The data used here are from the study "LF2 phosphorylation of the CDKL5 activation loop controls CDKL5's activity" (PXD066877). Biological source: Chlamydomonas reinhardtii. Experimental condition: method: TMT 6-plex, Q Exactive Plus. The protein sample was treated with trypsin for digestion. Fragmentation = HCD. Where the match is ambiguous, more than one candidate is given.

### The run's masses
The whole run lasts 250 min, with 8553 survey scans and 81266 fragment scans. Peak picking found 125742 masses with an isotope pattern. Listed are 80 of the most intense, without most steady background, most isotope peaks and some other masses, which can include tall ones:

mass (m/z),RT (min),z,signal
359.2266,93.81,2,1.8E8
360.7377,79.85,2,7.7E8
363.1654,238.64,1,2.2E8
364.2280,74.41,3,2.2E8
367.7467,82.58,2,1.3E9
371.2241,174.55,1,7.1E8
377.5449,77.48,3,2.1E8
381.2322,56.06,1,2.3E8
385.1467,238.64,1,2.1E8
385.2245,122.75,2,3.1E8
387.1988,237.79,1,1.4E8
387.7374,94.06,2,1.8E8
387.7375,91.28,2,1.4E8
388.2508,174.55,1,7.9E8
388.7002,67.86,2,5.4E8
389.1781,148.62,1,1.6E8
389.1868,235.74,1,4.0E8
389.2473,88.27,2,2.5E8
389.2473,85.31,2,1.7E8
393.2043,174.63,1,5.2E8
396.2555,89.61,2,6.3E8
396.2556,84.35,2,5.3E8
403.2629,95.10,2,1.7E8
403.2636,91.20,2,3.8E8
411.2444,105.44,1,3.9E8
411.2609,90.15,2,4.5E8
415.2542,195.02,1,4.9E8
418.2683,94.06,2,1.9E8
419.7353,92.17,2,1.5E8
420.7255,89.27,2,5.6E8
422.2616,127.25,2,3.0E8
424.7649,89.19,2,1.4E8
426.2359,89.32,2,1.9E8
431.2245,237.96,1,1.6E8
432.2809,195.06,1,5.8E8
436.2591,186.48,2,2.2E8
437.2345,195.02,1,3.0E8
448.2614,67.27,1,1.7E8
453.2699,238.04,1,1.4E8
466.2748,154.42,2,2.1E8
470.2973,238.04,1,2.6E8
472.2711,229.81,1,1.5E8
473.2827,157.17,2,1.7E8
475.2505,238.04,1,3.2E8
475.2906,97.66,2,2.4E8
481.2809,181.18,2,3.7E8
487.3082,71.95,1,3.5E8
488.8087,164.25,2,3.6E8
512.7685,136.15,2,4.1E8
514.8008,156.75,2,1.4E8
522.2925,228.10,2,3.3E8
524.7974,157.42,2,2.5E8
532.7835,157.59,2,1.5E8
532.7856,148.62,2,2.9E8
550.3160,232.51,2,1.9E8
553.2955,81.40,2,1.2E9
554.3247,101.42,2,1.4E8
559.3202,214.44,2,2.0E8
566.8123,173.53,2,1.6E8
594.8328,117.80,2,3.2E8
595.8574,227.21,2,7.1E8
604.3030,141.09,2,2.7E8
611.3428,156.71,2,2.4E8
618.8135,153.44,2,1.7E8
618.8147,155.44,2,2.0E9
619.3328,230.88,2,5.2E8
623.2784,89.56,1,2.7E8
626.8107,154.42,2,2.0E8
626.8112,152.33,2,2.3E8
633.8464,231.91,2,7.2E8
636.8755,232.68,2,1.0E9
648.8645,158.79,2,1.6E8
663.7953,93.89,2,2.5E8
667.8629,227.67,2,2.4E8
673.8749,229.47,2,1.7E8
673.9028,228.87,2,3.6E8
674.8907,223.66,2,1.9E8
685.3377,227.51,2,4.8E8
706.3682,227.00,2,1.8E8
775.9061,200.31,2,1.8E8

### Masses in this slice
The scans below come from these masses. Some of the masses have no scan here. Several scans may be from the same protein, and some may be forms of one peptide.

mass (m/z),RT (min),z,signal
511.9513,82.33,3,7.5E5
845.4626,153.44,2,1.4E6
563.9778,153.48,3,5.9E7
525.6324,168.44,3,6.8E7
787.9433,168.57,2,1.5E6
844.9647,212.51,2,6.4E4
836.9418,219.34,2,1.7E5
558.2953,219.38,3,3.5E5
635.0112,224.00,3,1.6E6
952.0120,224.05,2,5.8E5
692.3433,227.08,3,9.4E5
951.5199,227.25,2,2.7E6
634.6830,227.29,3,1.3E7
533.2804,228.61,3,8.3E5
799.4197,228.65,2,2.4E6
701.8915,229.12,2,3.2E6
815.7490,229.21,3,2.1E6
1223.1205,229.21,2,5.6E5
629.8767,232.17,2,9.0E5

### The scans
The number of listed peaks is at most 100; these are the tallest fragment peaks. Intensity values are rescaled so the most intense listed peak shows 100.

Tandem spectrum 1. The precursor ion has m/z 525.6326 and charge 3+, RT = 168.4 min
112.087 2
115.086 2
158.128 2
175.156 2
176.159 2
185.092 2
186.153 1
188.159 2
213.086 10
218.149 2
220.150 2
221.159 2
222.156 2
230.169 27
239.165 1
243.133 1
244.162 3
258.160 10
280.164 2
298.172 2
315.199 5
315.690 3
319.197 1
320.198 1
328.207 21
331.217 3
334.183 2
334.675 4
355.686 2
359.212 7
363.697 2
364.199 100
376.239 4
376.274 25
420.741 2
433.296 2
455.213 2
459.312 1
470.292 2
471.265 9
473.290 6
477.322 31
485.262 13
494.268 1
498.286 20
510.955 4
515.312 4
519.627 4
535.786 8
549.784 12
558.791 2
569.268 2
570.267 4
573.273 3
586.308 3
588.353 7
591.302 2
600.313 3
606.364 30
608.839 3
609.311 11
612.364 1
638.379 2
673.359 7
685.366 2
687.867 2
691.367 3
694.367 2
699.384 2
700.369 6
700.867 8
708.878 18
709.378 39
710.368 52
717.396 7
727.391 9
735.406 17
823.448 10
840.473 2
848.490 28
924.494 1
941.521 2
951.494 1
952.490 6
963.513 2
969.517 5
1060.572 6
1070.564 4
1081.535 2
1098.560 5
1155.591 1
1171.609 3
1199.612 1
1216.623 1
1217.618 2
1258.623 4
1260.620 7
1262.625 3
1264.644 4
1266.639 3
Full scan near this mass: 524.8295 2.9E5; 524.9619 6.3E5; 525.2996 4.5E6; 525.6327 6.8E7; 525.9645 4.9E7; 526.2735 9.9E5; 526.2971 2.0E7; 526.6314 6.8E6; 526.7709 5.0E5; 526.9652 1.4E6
Ion assignments: 376.27 = y1 | 477.32 = y2 | 239.17 = y2²⁺ | 606.36 = y3 | 735.41 = y4 | 848.49 = y5 | 963.51 = y6 | 1060.57 = y7 | 608.84 = y8²⁺ | 359.21 = b1 | 515.31 = b2 | 258.16 = b2²⁺ | 612.36 = b3 | 727.39 = b4 | 364.20 = b4²⁺ | 840.47 = b5 | 420.74 = b5²⁺ | 969.52 = b6 | 485.26 = b6²⁺ | 1098.56 = b7 | 549.78 = b7²⁺ | 1199.61 = b8 | 459.31 = y2-H2O | 588.35 = y3-H2O | 717.40 = y4-H2O | 498.29 = b2-NH3 | 298.17 = b3-NH3²⁺ | 709.38 = b4-H2O | 710.37 = b4-NH3 | 355.69 = b4-NH3²⁺ | 823.45 = b5-NH3 | 952.49 = b6-NH3 | 1081.54 = b7-NH3 | 591.30 = b8-H2O²⁺ | 331.22 = a1 | 941.52 = a6 | 1070.56 = a7 | 1171.61 = a8 | 519.63 = p-H2O³⁺ | 185.09 = internal-PD-CO | 213.09 = internal-PD | 243.13 = internal-LE | 455.21 = internal-PDLE | 112.09 = immonium R-NH3 | 230.17 = whole tag
Putative peptide: (tmt)-ERPDLEETK(tmt) [99%]

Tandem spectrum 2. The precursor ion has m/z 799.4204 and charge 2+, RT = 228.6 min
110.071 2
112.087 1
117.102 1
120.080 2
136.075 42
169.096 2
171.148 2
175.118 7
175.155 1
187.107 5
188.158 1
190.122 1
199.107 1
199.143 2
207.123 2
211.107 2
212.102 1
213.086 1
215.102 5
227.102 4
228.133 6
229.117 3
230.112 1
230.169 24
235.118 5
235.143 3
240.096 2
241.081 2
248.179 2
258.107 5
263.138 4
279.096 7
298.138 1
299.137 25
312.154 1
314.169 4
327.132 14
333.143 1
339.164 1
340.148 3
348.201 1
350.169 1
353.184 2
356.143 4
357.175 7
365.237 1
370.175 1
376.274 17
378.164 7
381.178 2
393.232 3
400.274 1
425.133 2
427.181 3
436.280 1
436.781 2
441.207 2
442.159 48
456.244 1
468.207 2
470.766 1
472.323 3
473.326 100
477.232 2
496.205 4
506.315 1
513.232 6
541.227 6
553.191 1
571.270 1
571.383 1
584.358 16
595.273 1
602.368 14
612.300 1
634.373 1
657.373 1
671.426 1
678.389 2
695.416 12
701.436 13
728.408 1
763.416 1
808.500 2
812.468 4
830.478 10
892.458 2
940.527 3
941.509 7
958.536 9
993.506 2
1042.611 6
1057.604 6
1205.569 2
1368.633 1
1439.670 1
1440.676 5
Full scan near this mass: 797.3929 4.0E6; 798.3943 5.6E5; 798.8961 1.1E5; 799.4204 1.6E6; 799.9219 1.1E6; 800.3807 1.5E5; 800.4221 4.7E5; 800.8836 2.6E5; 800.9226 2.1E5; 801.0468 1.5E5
Ion assignments: 376.27 = y1 | 473.33 = y2 | 602.37 = y3 | 701.44 = y4 | 830.48 = y5 | 958.54 = y6 | 1057.60 = y7 | 327.13 = b2 | 442.16 = b3 | 541.23 = b4 | 584.36 = y3-H2O | 812.47 = y5-H2O | 940.53 = y6-H2O | 941.51 = y6-NH3 | 470.77 = y6-H2O²⁺ | 299.14 = a2 | 513.23 = a4 | 171.15 = internal-VV-CO | 187.11 = internal-DV-CO | 199.11 = internal-EP-CO | 199.14 = internal-VV | 211.11 = internal-EV-H2O | 215.10 = internal-DV | 227.10 = internal-EP | 228.13 = internal-VQ | 229.12 = internal-EV | 230.11 = internal-QE-CO | 240.10 = internal-QE-H2O | 258.11 = internal-QE | 279.10 = internal-YD | 314.17 = internal-DVV | 339.16 = internal-VQE-H2O | 357.18 = internal-VQE | 378.16 = internal-YDV | 456.24 = internal-VVQE | 477.23 = internal-YDVV | 136.08 = immonium Y | 230.17 = whole tag
Putative peptide: YYDVVQEVEPK(tmt) [99%]

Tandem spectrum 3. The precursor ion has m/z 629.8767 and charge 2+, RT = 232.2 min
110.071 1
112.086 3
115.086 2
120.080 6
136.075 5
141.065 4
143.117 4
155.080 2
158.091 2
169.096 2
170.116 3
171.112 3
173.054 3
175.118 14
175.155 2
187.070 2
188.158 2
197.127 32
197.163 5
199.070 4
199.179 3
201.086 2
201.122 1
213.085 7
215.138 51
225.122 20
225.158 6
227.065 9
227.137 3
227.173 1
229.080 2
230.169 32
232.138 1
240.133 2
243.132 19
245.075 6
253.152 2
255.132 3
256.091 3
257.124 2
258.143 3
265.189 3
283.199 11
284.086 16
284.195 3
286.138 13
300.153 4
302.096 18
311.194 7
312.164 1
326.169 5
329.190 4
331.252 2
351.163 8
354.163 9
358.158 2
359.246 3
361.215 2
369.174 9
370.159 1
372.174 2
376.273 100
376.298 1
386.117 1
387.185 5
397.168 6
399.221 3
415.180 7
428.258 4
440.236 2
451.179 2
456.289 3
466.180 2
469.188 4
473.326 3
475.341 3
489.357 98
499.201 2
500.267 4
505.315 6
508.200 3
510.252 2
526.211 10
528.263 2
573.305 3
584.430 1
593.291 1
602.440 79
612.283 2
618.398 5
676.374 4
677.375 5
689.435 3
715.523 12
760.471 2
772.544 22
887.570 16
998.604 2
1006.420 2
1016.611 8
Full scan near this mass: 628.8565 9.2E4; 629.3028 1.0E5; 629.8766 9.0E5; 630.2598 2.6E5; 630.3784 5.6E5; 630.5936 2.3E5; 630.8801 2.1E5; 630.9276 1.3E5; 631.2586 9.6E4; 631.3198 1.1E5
Ion assignments: 376.27 = y1 | 489.36 = y2 | 602.44 = y3 | 715.52 = y4 | 772.54 = y5 | 887.57 = y6 | 1016.61 = y7 | 243.13 = b2 | 372.17 = b3 | 359.25 = y1-NH3 | 584.43 = y3-H2O | 998.60 = y7-H2O | 225.12 = b2-H2O | 354.16 = b3-H2O | 469.19 = b4-H2O | 526.21 = b5-H2O | 215.14 = a2 | 143.12 = internal-GL-CO | 171.11 = internal-GL | 173.05 = internal-DG | 199.18 = internal-LL-CO | 227.07 = internal-ED-H2O | 227.17 = internal-LL | 245.08 = internal-ED | 284.09 = internal-EDG-H2O | 284.20 = internal-GLL | 286.14 = internal-DGL | 302.10 = internal-EDG | 358.16 = internal-LED | 399.22 = internal-DGLL | 415.18 = internal-LEDG | 230.17 = whole tag
Putative peptide: ELEDGLLLK(tmt) [99%]

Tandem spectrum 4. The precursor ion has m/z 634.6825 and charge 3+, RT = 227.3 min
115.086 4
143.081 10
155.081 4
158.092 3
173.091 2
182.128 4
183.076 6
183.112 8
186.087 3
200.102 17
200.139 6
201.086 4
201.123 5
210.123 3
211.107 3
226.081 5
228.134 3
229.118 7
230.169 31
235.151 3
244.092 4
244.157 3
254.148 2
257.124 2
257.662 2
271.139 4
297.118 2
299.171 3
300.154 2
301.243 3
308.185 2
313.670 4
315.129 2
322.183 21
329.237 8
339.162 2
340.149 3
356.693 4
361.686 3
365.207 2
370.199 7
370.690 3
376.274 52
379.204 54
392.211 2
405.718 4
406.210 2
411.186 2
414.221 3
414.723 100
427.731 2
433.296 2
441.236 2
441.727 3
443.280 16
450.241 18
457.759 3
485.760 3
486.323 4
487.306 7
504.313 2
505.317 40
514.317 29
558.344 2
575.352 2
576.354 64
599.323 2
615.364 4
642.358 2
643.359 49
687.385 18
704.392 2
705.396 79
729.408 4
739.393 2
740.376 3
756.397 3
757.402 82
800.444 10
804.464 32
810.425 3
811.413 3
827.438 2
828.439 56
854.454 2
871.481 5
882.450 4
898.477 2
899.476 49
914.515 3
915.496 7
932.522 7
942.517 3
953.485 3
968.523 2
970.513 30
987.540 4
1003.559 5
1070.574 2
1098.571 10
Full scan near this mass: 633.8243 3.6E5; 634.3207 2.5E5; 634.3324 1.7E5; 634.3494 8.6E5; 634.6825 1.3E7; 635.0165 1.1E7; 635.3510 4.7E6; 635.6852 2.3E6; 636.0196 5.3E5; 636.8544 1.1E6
Ion assignments: 376.27 = y1 | 505.32 = y2 | 576.35 = y3 | 705.40 = y4 | 804.46 = y5 | 932.52 = y6 | 1003.56 = y7 | 329.24 = b1 | 443.28 = b2 | 514.32 = b3 | 643.36 = b4 | 757.40 = b5 | 828.44 = b6 | 899.48 = b7 | 970.51 = b8 | 1098.57 = b9 | 487.31 = y2-H2O | 244.16 = y2-H2O²⁺ | 558.34 = y3-H2O | 687.39 = y4-H2O | 914.52 = y6-H2O | 915.50 = y6-NH3 | 457.76 = y6-H2O²⁺ | 739.39 = b5-H2O | 740.38 = b5-NH3 | 810.43 = b6-H2O | 811.41 = b6-NH3 | 882.45 = b7-NH3 | 953.49 = b8-NH3 | 301.24 = a1 | 486.32 = a3 | 615.36 = a4 | 729.41 = a5 | 800.44 = a6 | 871.48 = a7 | 942.52 = a8 | 1070.57 = a9 | 115.09 = internal-AA-CO | 143.08 = internal-AA | 158.09 = internal-NA-CO | 173.09 = internal-AE-CO | 183.08 = internal-AE-H2O | 186.09 = internal-NA | 200.10 = internal-AQ | 200.14 = internal-QV-CO | 201.09 = internal-AE | 201.12 = internal-VE-CO | 211.11 = internal-VE-H2O | 226.08 = internal-EN-H2O | 228.13 = internal-QV | 229.12 = internal-VE | 244.09 = internal-EN | 257.12 = internal-NAA | 271.14 = internal-AAQ | 297.12 = internal-NAE-H2O | 299.17 = internal-AQV | 300.15 = internal-VEA | 315.13 = internal-NAE | 230.17 = whole tag
Putative peptide: (tmt)-VNAENAAAQVEAEK(tmt) [99%]

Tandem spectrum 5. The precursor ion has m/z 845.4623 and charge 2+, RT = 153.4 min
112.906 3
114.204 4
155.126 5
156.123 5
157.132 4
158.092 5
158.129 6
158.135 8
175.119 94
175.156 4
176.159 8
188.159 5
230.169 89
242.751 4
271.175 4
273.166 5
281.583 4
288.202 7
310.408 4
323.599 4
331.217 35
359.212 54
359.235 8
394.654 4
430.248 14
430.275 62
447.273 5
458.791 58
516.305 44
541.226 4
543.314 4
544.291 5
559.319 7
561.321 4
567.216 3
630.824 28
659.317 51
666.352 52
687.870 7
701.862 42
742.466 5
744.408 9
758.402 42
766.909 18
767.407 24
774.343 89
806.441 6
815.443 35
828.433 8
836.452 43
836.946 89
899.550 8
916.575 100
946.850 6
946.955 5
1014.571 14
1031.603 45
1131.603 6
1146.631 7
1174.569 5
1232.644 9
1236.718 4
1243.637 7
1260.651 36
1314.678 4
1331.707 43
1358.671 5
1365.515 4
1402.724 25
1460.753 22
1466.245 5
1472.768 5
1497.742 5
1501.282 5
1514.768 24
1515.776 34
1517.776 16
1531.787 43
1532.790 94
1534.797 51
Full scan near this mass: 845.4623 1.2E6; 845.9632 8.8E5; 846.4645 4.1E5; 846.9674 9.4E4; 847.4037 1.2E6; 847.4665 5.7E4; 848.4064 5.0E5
Ion assignments: 175.12 = y1 | 288.20 = y2 | 359.24 = y3 | 430.28 = y4 | 559.32 = y5 | 916.58 = y6 | 458.79 = y6²⁺ | 1031.60 = y7 | 516.31 = y7²⁺ | 1146.63 = y8 | 359.21 = b1 | 430.25 = b2 | 544.29 = b3 | 659.32 = b4 | 774.34 = b5 | 1131.60 = b6 | 1260.65 = b7 | 630.82 = b7²⁺ | 666.35 = b8²⁺ | 1402.72 = b9 | 701.86 = b9²⁺ | 758.40 = b10²⁺ | 158.09 = y1-NH3 | 271.18 = y2-NH3 | 899.55 = y6-NH3 | 1014.57 = y7-NH3 | 331.22 = a1 | 1232.64 = a7 | 836.45 = p-H2O²⁺ | 836.95 = p-NH3²⁺ | 230.17 = whole tag
Putative peptide: (tmt)-EANDDK(tmt)EAAIR [99%]

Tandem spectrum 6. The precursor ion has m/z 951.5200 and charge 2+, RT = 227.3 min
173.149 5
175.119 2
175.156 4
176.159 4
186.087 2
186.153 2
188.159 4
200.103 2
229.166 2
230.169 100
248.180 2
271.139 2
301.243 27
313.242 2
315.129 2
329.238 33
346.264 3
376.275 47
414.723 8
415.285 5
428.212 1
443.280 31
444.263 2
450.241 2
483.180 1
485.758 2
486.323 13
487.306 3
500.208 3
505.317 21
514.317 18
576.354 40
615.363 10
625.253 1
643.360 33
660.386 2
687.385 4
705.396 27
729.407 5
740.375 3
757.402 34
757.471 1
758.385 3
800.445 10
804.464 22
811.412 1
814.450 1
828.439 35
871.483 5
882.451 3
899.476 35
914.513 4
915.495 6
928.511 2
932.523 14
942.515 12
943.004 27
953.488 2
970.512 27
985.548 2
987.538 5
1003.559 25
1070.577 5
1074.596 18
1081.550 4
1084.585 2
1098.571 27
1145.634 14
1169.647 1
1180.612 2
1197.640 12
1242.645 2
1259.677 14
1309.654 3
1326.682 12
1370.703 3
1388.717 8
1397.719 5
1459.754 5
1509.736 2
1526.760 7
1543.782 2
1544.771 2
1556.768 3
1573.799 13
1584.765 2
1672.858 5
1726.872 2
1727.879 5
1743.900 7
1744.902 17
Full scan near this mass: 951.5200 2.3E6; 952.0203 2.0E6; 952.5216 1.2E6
The same neutral mass as scan 4, in a different charge state and at about the same time. The peaks in common include scan 4's b9, y1, y2, y3, y4, y5, y6 and y7.
Ion assignments: 376.28 = y1 | 505.32 = y2 | 576.35 = y3 | 705.40 = y4 | 804.46 = y5 | 932.52 = y6 | 1003.56 = y7 | 1074.60 = y8 | 1145.63 = y9 | 1259.68 = y10 | 1388.72 = y11 | 1459.75 = y12 | 1573.80 = y13 | 329.24 = b1 | 443.28 = b2 | 514.32 = b3 | 643.36 = b4 | 757.40 = b5 | 828.44 = b6 | 899.48 = b7 | 970.51 = b8 | 1098.57 = b9 | 1197.64 = b10 | 1326.68 = b11 | 1397.72 = b12 | 1526.76 = b13 | 487.31 = y2-H2O | 687.39 = y4-H2O | 914.51 = y6-H2O | 915.50 = y6-NH3 | 985.55 = y7-H2O | 1242.65 = y10-NH3 | 1370.70 = y11-H2O | 1556.77 = y13-NH3 | 740.38 = b5-NH3 | 811.41 = b6-NH3 | 882.45 = b7-NH3 | 953.49 = b8-NH3 | 1081.55 = b9-NH3 | 1180.61 = b10-NH3 | 1309.65 = b11-NH3 | 1509.74 = b13-NH3 | 301.24 = a1 | 415.29 = a2 | 486.32 = a3 | 615.36 = a4 | 729.41 = a5 | 800.45 = a6 | 871.48 = a7 | 1070.58 = a9 | 1169.65 = a10 | 942.52 = p-H2O²⁺ | 943.00 = p-NH3²⁺ | 186.09 = internal-NA | 200.10 = internal-AQ | 271.14 = internal-AAQ | 315.13 = internal-NAE | 428.21 = internal-AQVE | 230.17 = whole tag
Putative peptide: (tmt)-VNAENAAAQVEAEK(tmt) [99%]

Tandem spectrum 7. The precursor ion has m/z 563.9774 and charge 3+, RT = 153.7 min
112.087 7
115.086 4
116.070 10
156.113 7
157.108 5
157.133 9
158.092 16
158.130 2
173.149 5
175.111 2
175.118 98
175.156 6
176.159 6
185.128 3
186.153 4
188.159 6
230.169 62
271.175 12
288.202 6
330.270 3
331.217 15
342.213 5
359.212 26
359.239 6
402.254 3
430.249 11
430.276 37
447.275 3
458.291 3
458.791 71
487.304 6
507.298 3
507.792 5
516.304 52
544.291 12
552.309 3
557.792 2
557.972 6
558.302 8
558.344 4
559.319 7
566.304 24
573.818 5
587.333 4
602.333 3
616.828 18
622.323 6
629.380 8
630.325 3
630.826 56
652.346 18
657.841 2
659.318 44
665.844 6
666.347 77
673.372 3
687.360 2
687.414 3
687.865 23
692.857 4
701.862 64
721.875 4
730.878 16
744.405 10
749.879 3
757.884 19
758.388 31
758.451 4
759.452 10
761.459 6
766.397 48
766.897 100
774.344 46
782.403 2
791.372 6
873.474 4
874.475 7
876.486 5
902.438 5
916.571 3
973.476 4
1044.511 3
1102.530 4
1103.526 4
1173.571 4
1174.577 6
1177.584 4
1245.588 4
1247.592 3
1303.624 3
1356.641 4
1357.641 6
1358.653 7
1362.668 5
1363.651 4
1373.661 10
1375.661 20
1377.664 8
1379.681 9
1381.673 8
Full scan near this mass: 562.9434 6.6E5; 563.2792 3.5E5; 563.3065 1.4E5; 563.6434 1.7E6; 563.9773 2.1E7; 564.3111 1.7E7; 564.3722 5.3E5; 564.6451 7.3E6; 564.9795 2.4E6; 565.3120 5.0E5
The same neutral mass as scan 5, at another charge and at about the same time. Recurring here: that scan's y1, y2, y3, y4, y5, y6, y6²⁺ and y7²⁺.
Ion assignments: 175.12 = y1 | 288.20 = y2 | 359.24 = y3 | 430.28 = y4 | 559.32 = y5 | 916.57 = y6 | 458.79 = y6²⁺ | 516.30 = y7²⁺ | 573.82 = y8²⁺ | 359.21 = b1 | 430.25 = b2 | 544.29 = b3 | 659.32 = b4 | 774.34 = b5 | 566.30 = b6²⁺ | 630.83 = b7²⁺ | 666.35 = b8²⁺ | 701.86 = b9²⁺ | 157.11 = y1-H2O | 158.09 = y1-NH3 | 271.18 = y2-NH3 | 342.21 = y3-NH3 | 507.30 = y7-H2O²⁺ | 507.79 = y7-NH3²⁺ | 557.79 = b6-NH3²⁺ | 692.86 = b9-H2O²⁺ | 331.22 = a1 | 402.25 = a2 | 557.97 = p-H2O³⁺ | 558.30 = p-NH3³⁺ | 157.13 = internal-AI-CO | 185.13 = internal-AI | 487.30 = internal-K(tmt)E | 558.34 = internal-K(tmt)EA | 602.33 = internal-DK(tmt)E | 629.38 = internal-K(tmt)EAA | 673.37 = internal-DK(tmt)EA | 112.09 = immonium R-NH3 | 230.17 = whole tag
Putative peptide: (tmt)-EANDDK(tmt)EAAIR [99%]

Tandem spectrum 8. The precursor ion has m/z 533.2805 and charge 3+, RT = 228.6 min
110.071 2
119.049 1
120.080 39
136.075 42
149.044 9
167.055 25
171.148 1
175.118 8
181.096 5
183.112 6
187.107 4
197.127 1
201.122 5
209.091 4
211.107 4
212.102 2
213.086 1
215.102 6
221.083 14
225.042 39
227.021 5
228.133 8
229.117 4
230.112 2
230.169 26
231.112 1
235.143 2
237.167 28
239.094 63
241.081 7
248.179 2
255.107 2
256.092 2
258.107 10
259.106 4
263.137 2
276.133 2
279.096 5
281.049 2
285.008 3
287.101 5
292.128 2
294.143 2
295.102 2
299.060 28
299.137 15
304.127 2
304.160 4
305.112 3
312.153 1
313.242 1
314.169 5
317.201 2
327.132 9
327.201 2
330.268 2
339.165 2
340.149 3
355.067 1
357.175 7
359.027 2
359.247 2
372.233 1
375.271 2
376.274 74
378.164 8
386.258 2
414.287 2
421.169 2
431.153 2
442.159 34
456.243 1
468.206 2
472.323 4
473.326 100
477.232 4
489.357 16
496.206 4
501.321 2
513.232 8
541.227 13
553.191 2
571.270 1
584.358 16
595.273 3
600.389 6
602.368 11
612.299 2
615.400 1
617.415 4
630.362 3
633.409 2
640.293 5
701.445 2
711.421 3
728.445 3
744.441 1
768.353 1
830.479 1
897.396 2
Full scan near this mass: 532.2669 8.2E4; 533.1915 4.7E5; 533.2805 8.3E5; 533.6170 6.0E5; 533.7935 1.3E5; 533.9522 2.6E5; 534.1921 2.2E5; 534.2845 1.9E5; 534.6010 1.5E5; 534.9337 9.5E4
Same neutral mass as scan 2, in a different charge state and at about the same time. Recurring here: scan 2's b2, b3, b4, y1, y2, y3 and y5.
Ion assignments: 376.27 = y1 | 473.33 = y2 | 237.17 = y2²⁺ | 602.37 = y3 | 830.48 = y5 | 327.13 = b2 | 442.16 = b3 | 541.23 = b4 | 640.29 = b5 | 768.35 = b6 | 897.40 = b7 | 359.25 = y1-NH3 | 584.36 = y3-H2O | 299.14 = a2 | 513.23 = a4 | 612.30 = a5 | 187.11 = internal-DV-CO | 201.12 = internal-EV-CO | 211.11 = internal-EV-H2O | 215.10 = internal-DV | 228.13 = internal-VQ | 229.12 = internal-EV | 230.11 = internal-QE-CO | 258.11 = internal-QE | 279.10 = internal-YD | 314.17 = internal-DVV | 327.20 = internal-VVQ | 339.17 = internal-VQE-H2O | 357.18 = internal-VQE | 378.16 = internal-YDV | 456.24 = internal-VVQE | 477.23 = internal-YDVV | 136.08 = immonium Y | 230.17 = whole tag
Putative peptide: YYDVVQEVEPK(tmt) [99%]

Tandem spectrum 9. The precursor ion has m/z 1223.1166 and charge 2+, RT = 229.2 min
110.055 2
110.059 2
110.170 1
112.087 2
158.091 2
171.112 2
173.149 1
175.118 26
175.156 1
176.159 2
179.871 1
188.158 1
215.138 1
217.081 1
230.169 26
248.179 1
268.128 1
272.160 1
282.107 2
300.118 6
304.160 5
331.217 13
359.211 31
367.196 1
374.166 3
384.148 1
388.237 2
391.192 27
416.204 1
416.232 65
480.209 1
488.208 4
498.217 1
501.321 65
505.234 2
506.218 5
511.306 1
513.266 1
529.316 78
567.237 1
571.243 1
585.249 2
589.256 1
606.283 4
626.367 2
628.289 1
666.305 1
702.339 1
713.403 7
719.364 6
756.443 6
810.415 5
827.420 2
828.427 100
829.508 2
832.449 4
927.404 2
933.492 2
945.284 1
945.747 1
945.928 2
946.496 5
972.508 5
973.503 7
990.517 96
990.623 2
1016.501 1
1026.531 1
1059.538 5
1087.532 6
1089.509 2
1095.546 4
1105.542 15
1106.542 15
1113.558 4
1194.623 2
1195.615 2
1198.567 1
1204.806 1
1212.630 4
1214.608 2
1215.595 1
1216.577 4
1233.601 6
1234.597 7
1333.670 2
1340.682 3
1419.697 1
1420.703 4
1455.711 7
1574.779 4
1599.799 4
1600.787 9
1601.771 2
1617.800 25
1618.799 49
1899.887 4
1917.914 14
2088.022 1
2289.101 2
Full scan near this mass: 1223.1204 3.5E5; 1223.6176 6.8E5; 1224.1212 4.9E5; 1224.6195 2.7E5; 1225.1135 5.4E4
Ion assignments: 175.12 = y1 | 304.16 = y2 | 391.19 = y3 | 505.23 = y4 | 606.28 = y5 | 719.36 = y6 | 832.45 = y7 | 933.49 = y8 | 990.52 = y9 | 1105.54 = y10 | 1233.60 = y11 | 1419.70 = y13 | 1617.80 = y15 | 359.21 = b1 | 416.23 = b2 | 529.32 = b3 | 626.37 = b4 | 713.40 = b5 | 828.43 = b6 | 1026.53 = b8 | 1113.56 = b9 | 1212.63 = b10 | 1340.68 = b11 | 1455.71 = b12 | 158.09 = y1-NH3 | 374.17 = y3-NH3 | 488.21 = y4-NH3 | 589.26 = y5-NH3 | 702.34 = y6-NH3 | 972.51 = y9-H2O | 1087.53 = y10-H2O | 1215.60 = y11-H2O | 1216.58 = y11-NH3 | 1599.80 = y15-H2O | 1600.79 = y15-NH3 | 1899.89 = y18-NH3 | 511.31 = b3-H2O | 810.42 = b6-H2O | 1095.55 = b9-H2O | 1194.62 = b10-H2O | 331.22 = a1 | 388.24 = a2 | 501.32 = a3 | 1214.61 = p-NH3²⁺ | 171.11 = internal-GL | 215.14 = internal-TI | 217.08 = internal-SE | 272.16 = internal-GTI | 282.11 = internal-PSD-H2O | 300.12 = internal-PSD | 498.22 = internal-PSDPT | 513.27 = internal-PTSVQ | 585.25 = internal-PSDPTS | 628.29 = internal-PTSVQN(deam) | 112.09 = immonium R-NH3 | 230.17 = whole tag | 1106.54 = y10 13C | 1234.60 = y11 13C
Putative peptide: (tmt)-EGLPSDPTSVQN(deam)GTILTNSER [99%]

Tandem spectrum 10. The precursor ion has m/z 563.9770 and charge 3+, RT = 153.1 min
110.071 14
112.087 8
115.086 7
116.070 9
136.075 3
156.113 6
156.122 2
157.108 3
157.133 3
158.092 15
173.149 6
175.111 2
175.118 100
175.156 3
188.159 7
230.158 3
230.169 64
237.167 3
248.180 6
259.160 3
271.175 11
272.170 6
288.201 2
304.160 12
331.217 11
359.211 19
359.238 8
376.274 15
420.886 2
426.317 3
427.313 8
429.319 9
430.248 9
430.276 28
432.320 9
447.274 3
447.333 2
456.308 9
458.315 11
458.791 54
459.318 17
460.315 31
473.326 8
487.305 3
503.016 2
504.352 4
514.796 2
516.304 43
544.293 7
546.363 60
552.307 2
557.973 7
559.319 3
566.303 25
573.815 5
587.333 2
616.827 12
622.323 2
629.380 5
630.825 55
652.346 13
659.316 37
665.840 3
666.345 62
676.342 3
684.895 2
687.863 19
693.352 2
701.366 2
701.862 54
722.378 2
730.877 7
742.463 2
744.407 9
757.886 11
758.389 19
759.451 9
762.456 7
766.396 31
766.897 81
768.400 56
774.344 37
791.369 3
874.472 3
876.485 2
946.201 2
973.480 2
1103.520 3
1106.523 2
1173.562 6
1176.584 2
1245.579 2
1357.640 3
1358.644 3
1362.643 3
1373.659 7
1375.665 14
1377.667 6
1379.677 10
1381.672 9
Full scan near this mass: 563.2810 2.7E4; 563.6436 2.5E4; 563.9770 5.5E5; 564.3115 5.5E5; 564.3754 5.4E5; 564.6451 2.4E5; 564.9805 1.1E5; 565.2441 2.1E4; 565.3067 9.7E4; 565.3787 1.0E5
Same neutral mass as scan 5, in a different charge state and at about the same time. Shared peaks include scan 5's b9²⁺, y1, y2, y3, y4, y5, y6²⁺ and y7²⁺.
Ion assignments: 175.12 = y1 | 288.20 = y2 | 359.24 = y3 | 430.28 = y4 | 559.32 = y5 | 458.79 = y6²⁺ | 516.30 = y7²⁺ | 573.82 = y8²⁺ | 359.21 = b1 | 430.25 = b2 | 544.29 = b3 | 659.32 = b4 | 774.34 = b5 | 566.30 = b6²⁺ | 630.83 = b7²⁺ | 666.35 = b8²⁺ | 701.86 = b9²⁺ | 157.11 = y1-H2O | 158.09 = y1-NH3 | 271.18 = y2-NH3 | 693.35 = b9-NH3²⁺ | 331.22 = a1 | 557.97 = p-H2O³⁺ | 487.31 = internal-K(tmt)E | 629.38 = internal-K(tmt)EAA | 112.09 = immonium R-NH3 | 230.17 = whole tag
Putative peptide: (tmt)-EANDDK(tmt)EAAIR [99%]

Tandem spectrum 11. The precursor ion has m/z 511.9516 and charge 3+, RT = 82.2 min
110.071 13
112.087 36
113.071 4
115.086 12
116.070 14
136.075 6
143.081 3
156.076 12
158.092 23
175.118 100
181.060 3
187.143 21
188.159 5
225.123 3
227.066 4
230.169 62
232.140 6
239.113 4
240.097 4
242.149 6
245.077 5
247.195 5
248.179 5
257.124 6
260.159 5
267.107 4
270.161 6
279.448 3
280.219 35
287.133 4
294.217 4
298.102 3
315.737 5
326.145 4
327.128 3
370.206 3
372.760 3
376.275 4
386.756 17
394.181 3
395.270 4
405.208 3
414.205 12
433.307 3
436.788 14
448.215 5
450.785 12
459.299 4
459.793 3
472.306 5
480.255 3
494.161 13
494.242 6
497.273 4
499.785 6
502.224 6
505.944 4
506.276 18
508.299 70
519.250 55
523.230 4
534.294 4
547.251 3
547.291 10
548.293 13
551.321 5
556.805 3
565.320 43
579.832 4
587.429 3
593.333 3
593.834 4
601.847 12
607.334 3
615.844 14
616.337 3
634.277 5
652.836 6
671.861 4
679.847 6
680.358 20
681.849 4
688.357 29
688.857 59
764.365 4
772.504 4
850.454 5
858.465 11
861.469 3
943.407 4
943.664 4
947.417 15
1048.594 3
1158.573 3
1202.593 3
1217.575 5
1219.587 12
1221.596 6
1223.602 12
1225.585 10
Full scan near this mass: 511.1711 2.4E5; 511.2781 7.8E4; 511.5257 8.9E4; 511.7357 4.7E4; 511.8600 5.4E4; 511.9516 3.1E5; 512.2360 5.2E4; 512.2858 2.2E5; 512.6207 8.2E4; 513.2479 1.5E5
Ion assignments: 175.12 = y1 | 405.21 = y3 | 519.25 = y4 | 634.28 = y5 | 947.42 = y8 | 587.43 = b1 | 294.22 = b1²⁺ | 772.50 = b3 | 386.76 = b3²⁺ | 450.79 = b4²⁺ | 508.30 = b5²⁺ | 565.32 = b6²⁺ | 615.84 = b7²⁺ | 680.36 = b8²⁺ | 158.09 = y1-NH3 | 287.13 = y2-NH3 | 502.22 = y4-NH3 | 499.79 = b5-NH3²⁺ | 556.81 = b6-NH3²⁺ | 607.33 = b7-NH3²⁺ | 505.94 = p-H2O³⁺ | 506.28 = p-NH3³⁺ | 112.09 = immonium R-NH3 | 230.17 = whole tag
Putative peptide: (tmt)-K(tmt)ANQDNTER [99%]

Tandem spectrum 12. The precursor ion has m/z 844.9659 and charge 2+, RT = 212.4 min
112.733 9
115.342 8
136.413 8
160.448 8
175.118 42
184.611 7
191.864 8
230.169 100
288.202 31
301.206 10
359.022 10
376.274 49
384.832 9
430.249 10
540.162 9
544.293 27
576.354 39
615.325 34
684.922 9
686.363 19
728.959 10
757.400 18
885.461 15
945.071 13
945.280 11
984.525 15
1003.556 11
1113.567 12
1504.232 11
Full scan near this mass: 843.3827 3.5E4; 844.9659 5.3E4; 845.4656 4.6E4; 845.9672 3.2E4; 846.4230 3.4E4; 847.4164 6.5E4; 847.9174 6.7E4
Relative to scan 6, this peptide measures about 213.11 Da lighter. Shared peaks include that scan's y1, y3 and y7. Shifted by that mass: scan 6's b3 to 301.21 (b1 here), b4 to 430.25 (b2 here), b5 to 544.29 (b3 here), b6 to 615.33 (b4 here), b7 to 686.36 (b5 here).
Ion assignments: 376.27 = y1 | 576.35 = y3 | 1003.56 = y7 | 301.21 = b1 | 430.25 = b2 | 544.29 = b3 | 615.33 = b4 | 686.36 = b5 | 757.40 = b6 | 885.46 = b7 | 984.53 = b8 | 1113.57 = b9 | 230.17 = whole tag
Putative peptide: (tmt)-AENAAAQVEAEK(tmt) [99%]

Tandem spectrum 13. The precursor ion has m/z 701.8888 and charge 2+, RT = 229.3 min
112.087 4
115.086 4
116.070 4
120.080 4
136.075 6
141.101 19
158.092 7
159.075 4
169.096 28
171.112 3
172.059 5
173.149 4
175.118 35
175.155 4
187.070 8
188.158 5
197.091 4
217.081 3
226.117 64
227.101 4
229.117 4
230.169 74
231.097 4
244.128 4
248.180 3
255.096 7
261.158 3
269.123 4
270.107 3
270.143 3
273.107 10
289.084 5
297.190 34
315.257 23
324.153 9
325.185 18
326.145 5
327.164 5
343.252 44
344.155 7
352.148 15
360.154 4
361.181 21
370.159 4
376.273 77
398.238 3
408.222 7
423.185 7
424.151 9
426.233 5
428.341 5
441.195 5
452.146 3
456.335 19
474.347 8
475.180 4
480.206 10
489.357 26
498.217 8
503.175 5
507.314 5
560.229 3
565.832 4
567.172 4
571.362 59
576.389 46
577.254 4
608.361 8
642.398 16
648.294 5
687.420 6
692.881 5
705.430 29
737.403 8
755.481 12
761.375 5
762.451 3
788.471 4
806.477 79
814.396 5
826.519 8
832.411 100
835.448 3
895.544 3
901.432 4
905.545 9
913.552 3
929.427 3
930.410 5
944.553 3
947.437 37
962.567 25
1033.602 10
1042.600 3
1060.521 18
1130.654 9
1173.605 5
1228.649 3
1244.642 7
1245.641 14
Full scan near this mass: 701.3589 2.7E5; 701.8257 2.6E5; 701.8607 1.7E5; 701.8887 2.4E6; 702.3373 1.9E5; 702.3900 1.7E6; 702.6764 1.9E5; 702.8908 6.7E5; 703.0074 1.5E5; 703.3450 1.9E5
Ion assignments: 175.12 = y1 | 361.18 = y3 | 577.25 = y5 | 648.29 = y6 | 761.38 = y7 | 832.41 = y8 | 947.44 = y9 | 1060.52 = y10 | 343.25 = b1 | 456.34 = b2 | 571.36 = b3 | 642.40 = b4 | 755.48 = b5 | 826.52 = b6 | 913.55 = b7 | 1042.60 = b8 | 1228.65 = b10 | 158.09 = y1-NH3 | 344.16 = y3-NH3 | 560.23 = y5-NH3 | 814.40 = y8-H2O | 929.43 = y9-H2O | 930.41 = y9-NH3 | 895.54 = b7-H2O | 315.26 = a1 | 428.34 = a2 | 692.88 = p-H2O²⁺ | 112.09 = immonium R-NH3 | 230.17 = whole tag
Putative peptide: (tmt)-LIN(deam)ALASEGER [99%]

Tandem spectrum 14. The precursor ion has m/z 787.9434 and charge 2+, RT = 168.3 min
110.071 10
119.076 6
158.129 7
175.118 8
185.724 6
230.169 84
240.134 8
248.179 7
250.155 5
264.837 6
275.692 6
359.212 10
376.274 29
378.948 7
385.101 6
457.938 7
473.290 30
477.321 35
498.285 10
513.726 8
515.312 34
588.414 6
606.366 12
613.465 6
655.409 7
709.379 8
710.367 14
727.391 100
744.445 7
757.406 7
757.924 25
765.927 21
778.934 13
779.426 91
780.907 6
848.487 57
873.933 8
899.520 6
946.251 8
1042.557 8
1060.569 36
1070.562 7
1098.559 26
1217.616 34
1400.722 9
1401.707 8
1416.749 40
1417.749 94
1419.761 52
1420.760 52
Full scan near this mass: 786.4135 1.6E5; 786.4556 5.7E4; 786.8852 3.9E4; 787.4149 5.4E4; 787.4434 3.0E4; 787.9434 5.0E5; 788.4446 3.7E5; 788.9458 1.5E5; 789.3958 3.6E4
Same neutral mass as scan 1, at another charge and at about the same time. Recurring here: that scan's b2, b4, b7, y1, y2, y3, y5 and y7.
Ion assignments: 376.27 = y1 | 477.32 = y2 | 606.37 = y3 | 848.49 = y5 | 1060.57 = y7 | 359.21 = b1 | 515.31 = b2 | 727.39 = b4 | 1098.56 = b7 | 1042.56 = y7-H2O | 498.29 = b2-NH3 | 709.38 = b4-H2O | 710.37 = b4-NH3 | 1070.56 = a7 | 778.93 = p-H2O²⁺ | 779.43 = p-NH3²⁺ | 230.17 = whole tag
Putative peptide: (tmt)-ERPDLEETK(tmt) [99%]

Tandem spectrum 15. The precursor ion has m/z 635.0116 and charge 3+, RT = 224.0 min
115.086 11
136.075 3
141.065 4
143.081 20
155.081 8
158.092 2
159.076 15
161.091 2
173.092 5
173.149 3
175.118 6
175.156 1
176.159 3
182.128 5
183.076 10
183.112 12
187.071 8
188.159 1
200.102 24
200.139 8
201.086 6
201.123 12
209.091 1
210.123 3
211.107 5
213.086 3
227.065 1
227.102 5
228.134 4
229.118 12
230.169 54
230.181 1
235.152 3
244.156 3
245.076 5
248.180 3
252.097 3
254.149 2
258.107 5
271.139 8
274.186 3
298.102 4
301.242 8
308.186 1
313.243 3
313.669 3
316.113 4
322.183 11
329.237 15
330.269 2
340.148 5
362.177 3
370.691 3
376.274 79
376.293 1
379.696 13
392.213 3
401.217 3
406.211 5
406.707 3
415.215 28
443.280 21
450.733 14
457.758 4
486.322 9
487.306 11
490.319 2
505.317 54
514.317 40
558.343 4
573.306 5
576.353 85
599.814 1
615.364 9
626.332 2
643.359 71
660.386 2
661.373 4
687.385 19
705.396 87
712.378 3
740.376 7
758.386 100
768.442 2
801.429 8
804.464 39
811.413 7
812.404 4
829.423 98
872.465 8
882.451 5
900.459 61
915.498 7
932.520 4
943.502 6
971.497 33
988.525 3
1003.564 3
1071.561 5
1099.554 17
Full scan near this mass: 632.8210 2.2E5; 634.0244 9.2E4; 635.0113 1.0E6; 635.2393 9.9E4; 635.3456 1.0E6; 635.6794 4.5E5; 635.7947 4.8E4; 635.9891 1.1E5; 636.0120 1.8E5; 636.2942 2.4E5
Relative to scan 4, the neutral mass is about 0.99 Da heavier. Shared peaks include scan 4's b4, y1, y2, y3, y4, y5, y6 and y7. Shifted by that mass: scan 4's b5 to 758.39, b6 to 829.42, b7 to 900.46, b8 to 971.50, b9 to 1099.55.
Ion assignments: 376.27 = y1 | 505.32 = y2 | 576.35 = y3 | 705.40 = y4 | 804.46 = y5 | 932.52 = y6 | 1003.56 = y7 | 329.24 = b1 | 443.28 = b2 | 514.32 = b3 | 643.36 = b4 | 758.39 = b5 | 829.42 = b6 | 900.46 = b7 | 971.50 = b8 | 1099.55 = b9 | 487.31 = y2-H2O | 244.16 = y2-H2O²⁺ | 558.34 = y3-H2O | 687.39 = y4-H2O | 915.50 = y6-NH3 | 457.76 = y6-H2O²⁺ | 626.33 = b4-NH3 | 740.38 = b5-H2O | 811.41 = b6-H2O | 812.40 = b6-NH3 | 882.45 = b7-H2O | 301.24 = a1 | 486.32 = a3 | 615.36 = a4 | 801.43 = a6 | 872.47 = a7 | 943.50 = a8 | 1071.56 = a9 | 115.09 = internal-AA-CO | 143.08 = internal-AA | 159.08 = internal-N(deam)A-CO | 173.09 = internal-AE-CO | 183.08 = internal-AE-H2O | 187.07 = internal-N(deam)A | 200.10 = internal-AQ | 200.14 = internal-QV-CO | 201.09 = internal-AE | 201.12 = internal-VE-CO | 211.11 = internal-VE-H2O | 227.07 = internal-EN(deam)-H2O | 228.13 = internal-QV | 229.12 = internal-VE | 245.08 = internal-EN(deam) | 258.11 = internal-N(deam)AA | 271.14 = internal-AAQ | 298.10 = internal-AEN(deam)-H2O | 316.11 = internal-AEN(deam) | 230.17 = whole tag
Putative peptide: (tmt)-VNAEN(deam)AAAQVEAEK(tmt) [99%]

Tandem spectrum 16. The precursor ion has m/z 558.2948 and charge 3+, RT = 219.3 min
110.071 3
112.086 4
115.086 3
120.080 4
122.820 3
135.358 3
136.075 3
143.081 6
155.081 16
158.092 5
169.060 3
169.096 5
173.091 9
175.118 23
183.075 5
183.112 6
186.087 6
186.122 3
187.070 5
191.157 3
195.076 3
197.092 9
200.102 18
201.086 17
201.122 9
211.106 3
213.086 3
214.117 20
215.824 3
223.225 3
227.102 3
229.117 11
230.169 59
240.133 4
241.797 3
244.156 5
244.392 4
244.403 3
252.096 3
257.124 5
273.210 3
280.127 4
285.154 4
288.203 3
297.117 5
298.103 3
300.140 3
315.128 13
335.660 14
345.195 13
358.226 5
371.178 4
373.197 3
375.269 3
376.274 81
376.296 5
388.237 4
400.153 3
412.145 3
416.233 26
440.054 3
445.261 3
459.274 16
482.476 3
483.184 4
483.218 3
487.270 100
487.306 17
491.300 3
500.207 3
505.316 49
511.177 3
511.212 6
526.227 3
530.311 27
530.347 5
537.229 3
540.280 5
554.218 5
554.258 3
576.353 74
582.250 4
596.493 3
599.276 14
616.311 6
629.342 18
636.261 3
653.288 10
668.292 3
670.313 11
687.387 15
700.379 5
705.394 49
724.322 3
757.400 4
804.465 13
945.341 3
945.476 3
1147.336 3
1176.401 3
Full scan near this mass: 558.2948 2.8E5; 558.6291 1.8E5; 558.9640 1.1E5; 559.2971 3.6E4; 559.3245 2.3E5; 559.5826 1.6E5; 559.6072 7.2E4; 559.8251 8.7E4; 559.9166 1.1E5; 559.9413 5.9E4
Relative to scan 6, the neutral mass is about 229.16 Da lighter. Shared peaks include scan 6's y1, y2, y3, y4 and y5. Moved by the same mass: that scan's b2 to 214.12, b3 to 285.15, b6 to 599.28, b7 to 670.31.
Ion assignments: 376.27 = y1 | 505.32 = y2 | 576.35 = y3 | 705.39 = y4 | 804.47 = y5 | 214.12 = b2 | 285.15 = b3 | 599.28 = b6 | 670.31 = b7 | 487.31 = y2-H2O | 244.16 = y2-H2O²⁺ | 687.39 = y4-H2O | 197.09 = b2-NH3 | 511.21 = b5-NH3 | 582.25 = b6-NH3 | 653.29 = b7-NH3 | 724.32 = b8-NH3 | 186.12 = a2 | 257.12 = internal-NAA | 297.12 = internal-NAE-H2O | 315.13 = internal-NAE | 230.17 = whole tag
Putative peptide: VNAENAAAQVEAEK(tmt) [99%]

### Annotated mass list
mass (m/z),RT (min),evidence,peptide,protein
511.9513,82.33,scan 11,(tmt)-K(tmt)ANQDNTER,ODA11
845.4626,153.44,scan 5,(tmt)-EANDDK(tmt)EAAIR,ODA11
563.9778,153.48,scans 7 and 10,(tmt)-EANDDK(tmt)EAAIR,ODA11
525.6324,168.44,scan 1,(tmt)-ERPDLEETK(tmt),ODA11
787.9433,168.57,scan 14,(tmt)-ERPDLEETK(tmt),ODA11
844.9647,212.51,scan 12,(tmt)-AENAAAQVEAEK(tmt),ODA11
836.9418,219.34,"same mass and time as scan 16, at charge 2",VNAENAAAQVEAEK(tmt),ODA11
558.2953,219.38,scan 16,VNAENAAAQVEAEK(tmt),ODA11
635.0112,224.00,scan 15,(tmt)-VNAEN(deam)AAAQVEAEK(tmt),ODA11
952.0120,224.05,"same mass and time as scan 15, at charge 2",(tmt)-VNAEN(deam)AAAQVEAEK(tmt),ODA11
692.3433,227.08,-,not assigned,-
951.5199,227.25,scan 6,(tmt)-VNAENAAAQVEAEK(tmt),ODA11
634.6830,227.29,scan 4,(tmt)-VNAENAAAQVEAEK(tmt),ODA11
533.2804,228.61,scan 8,YYDVVQEVEPK(tmt),ODA11
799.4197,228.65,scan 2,YYDVVQEVEPK(tmt),ODA11
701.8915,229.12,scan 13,(tmt)-LIN(deam)ALASEGER,ODA11
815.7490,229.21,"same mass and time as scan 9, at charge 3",(tmt)-EGLPSDPTSVQN(deam)GTILTNSER,ODA11
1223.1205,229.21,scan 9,(tmt)-EGLPSDPTSVQN(deam)GTILTNSER,ODA11
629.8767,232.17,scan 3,ELEDGLLLK(tmt),ODA11

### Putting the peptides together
- Scans 1, 2, 3, 4, 5, 6, 7, 8, 9, 10, 11, 12, 13, 14, 15 and 16: 9 peptides of Dynein alpha chain, flagellar outer arm (ODA11, Q39610). These scans cover residues 2952-2960, 3010-3023, 3168-3178, 3219-3229, 3244-3254, 3332-3352, 3488-3496 and 3512-3520 of its 4499 residues.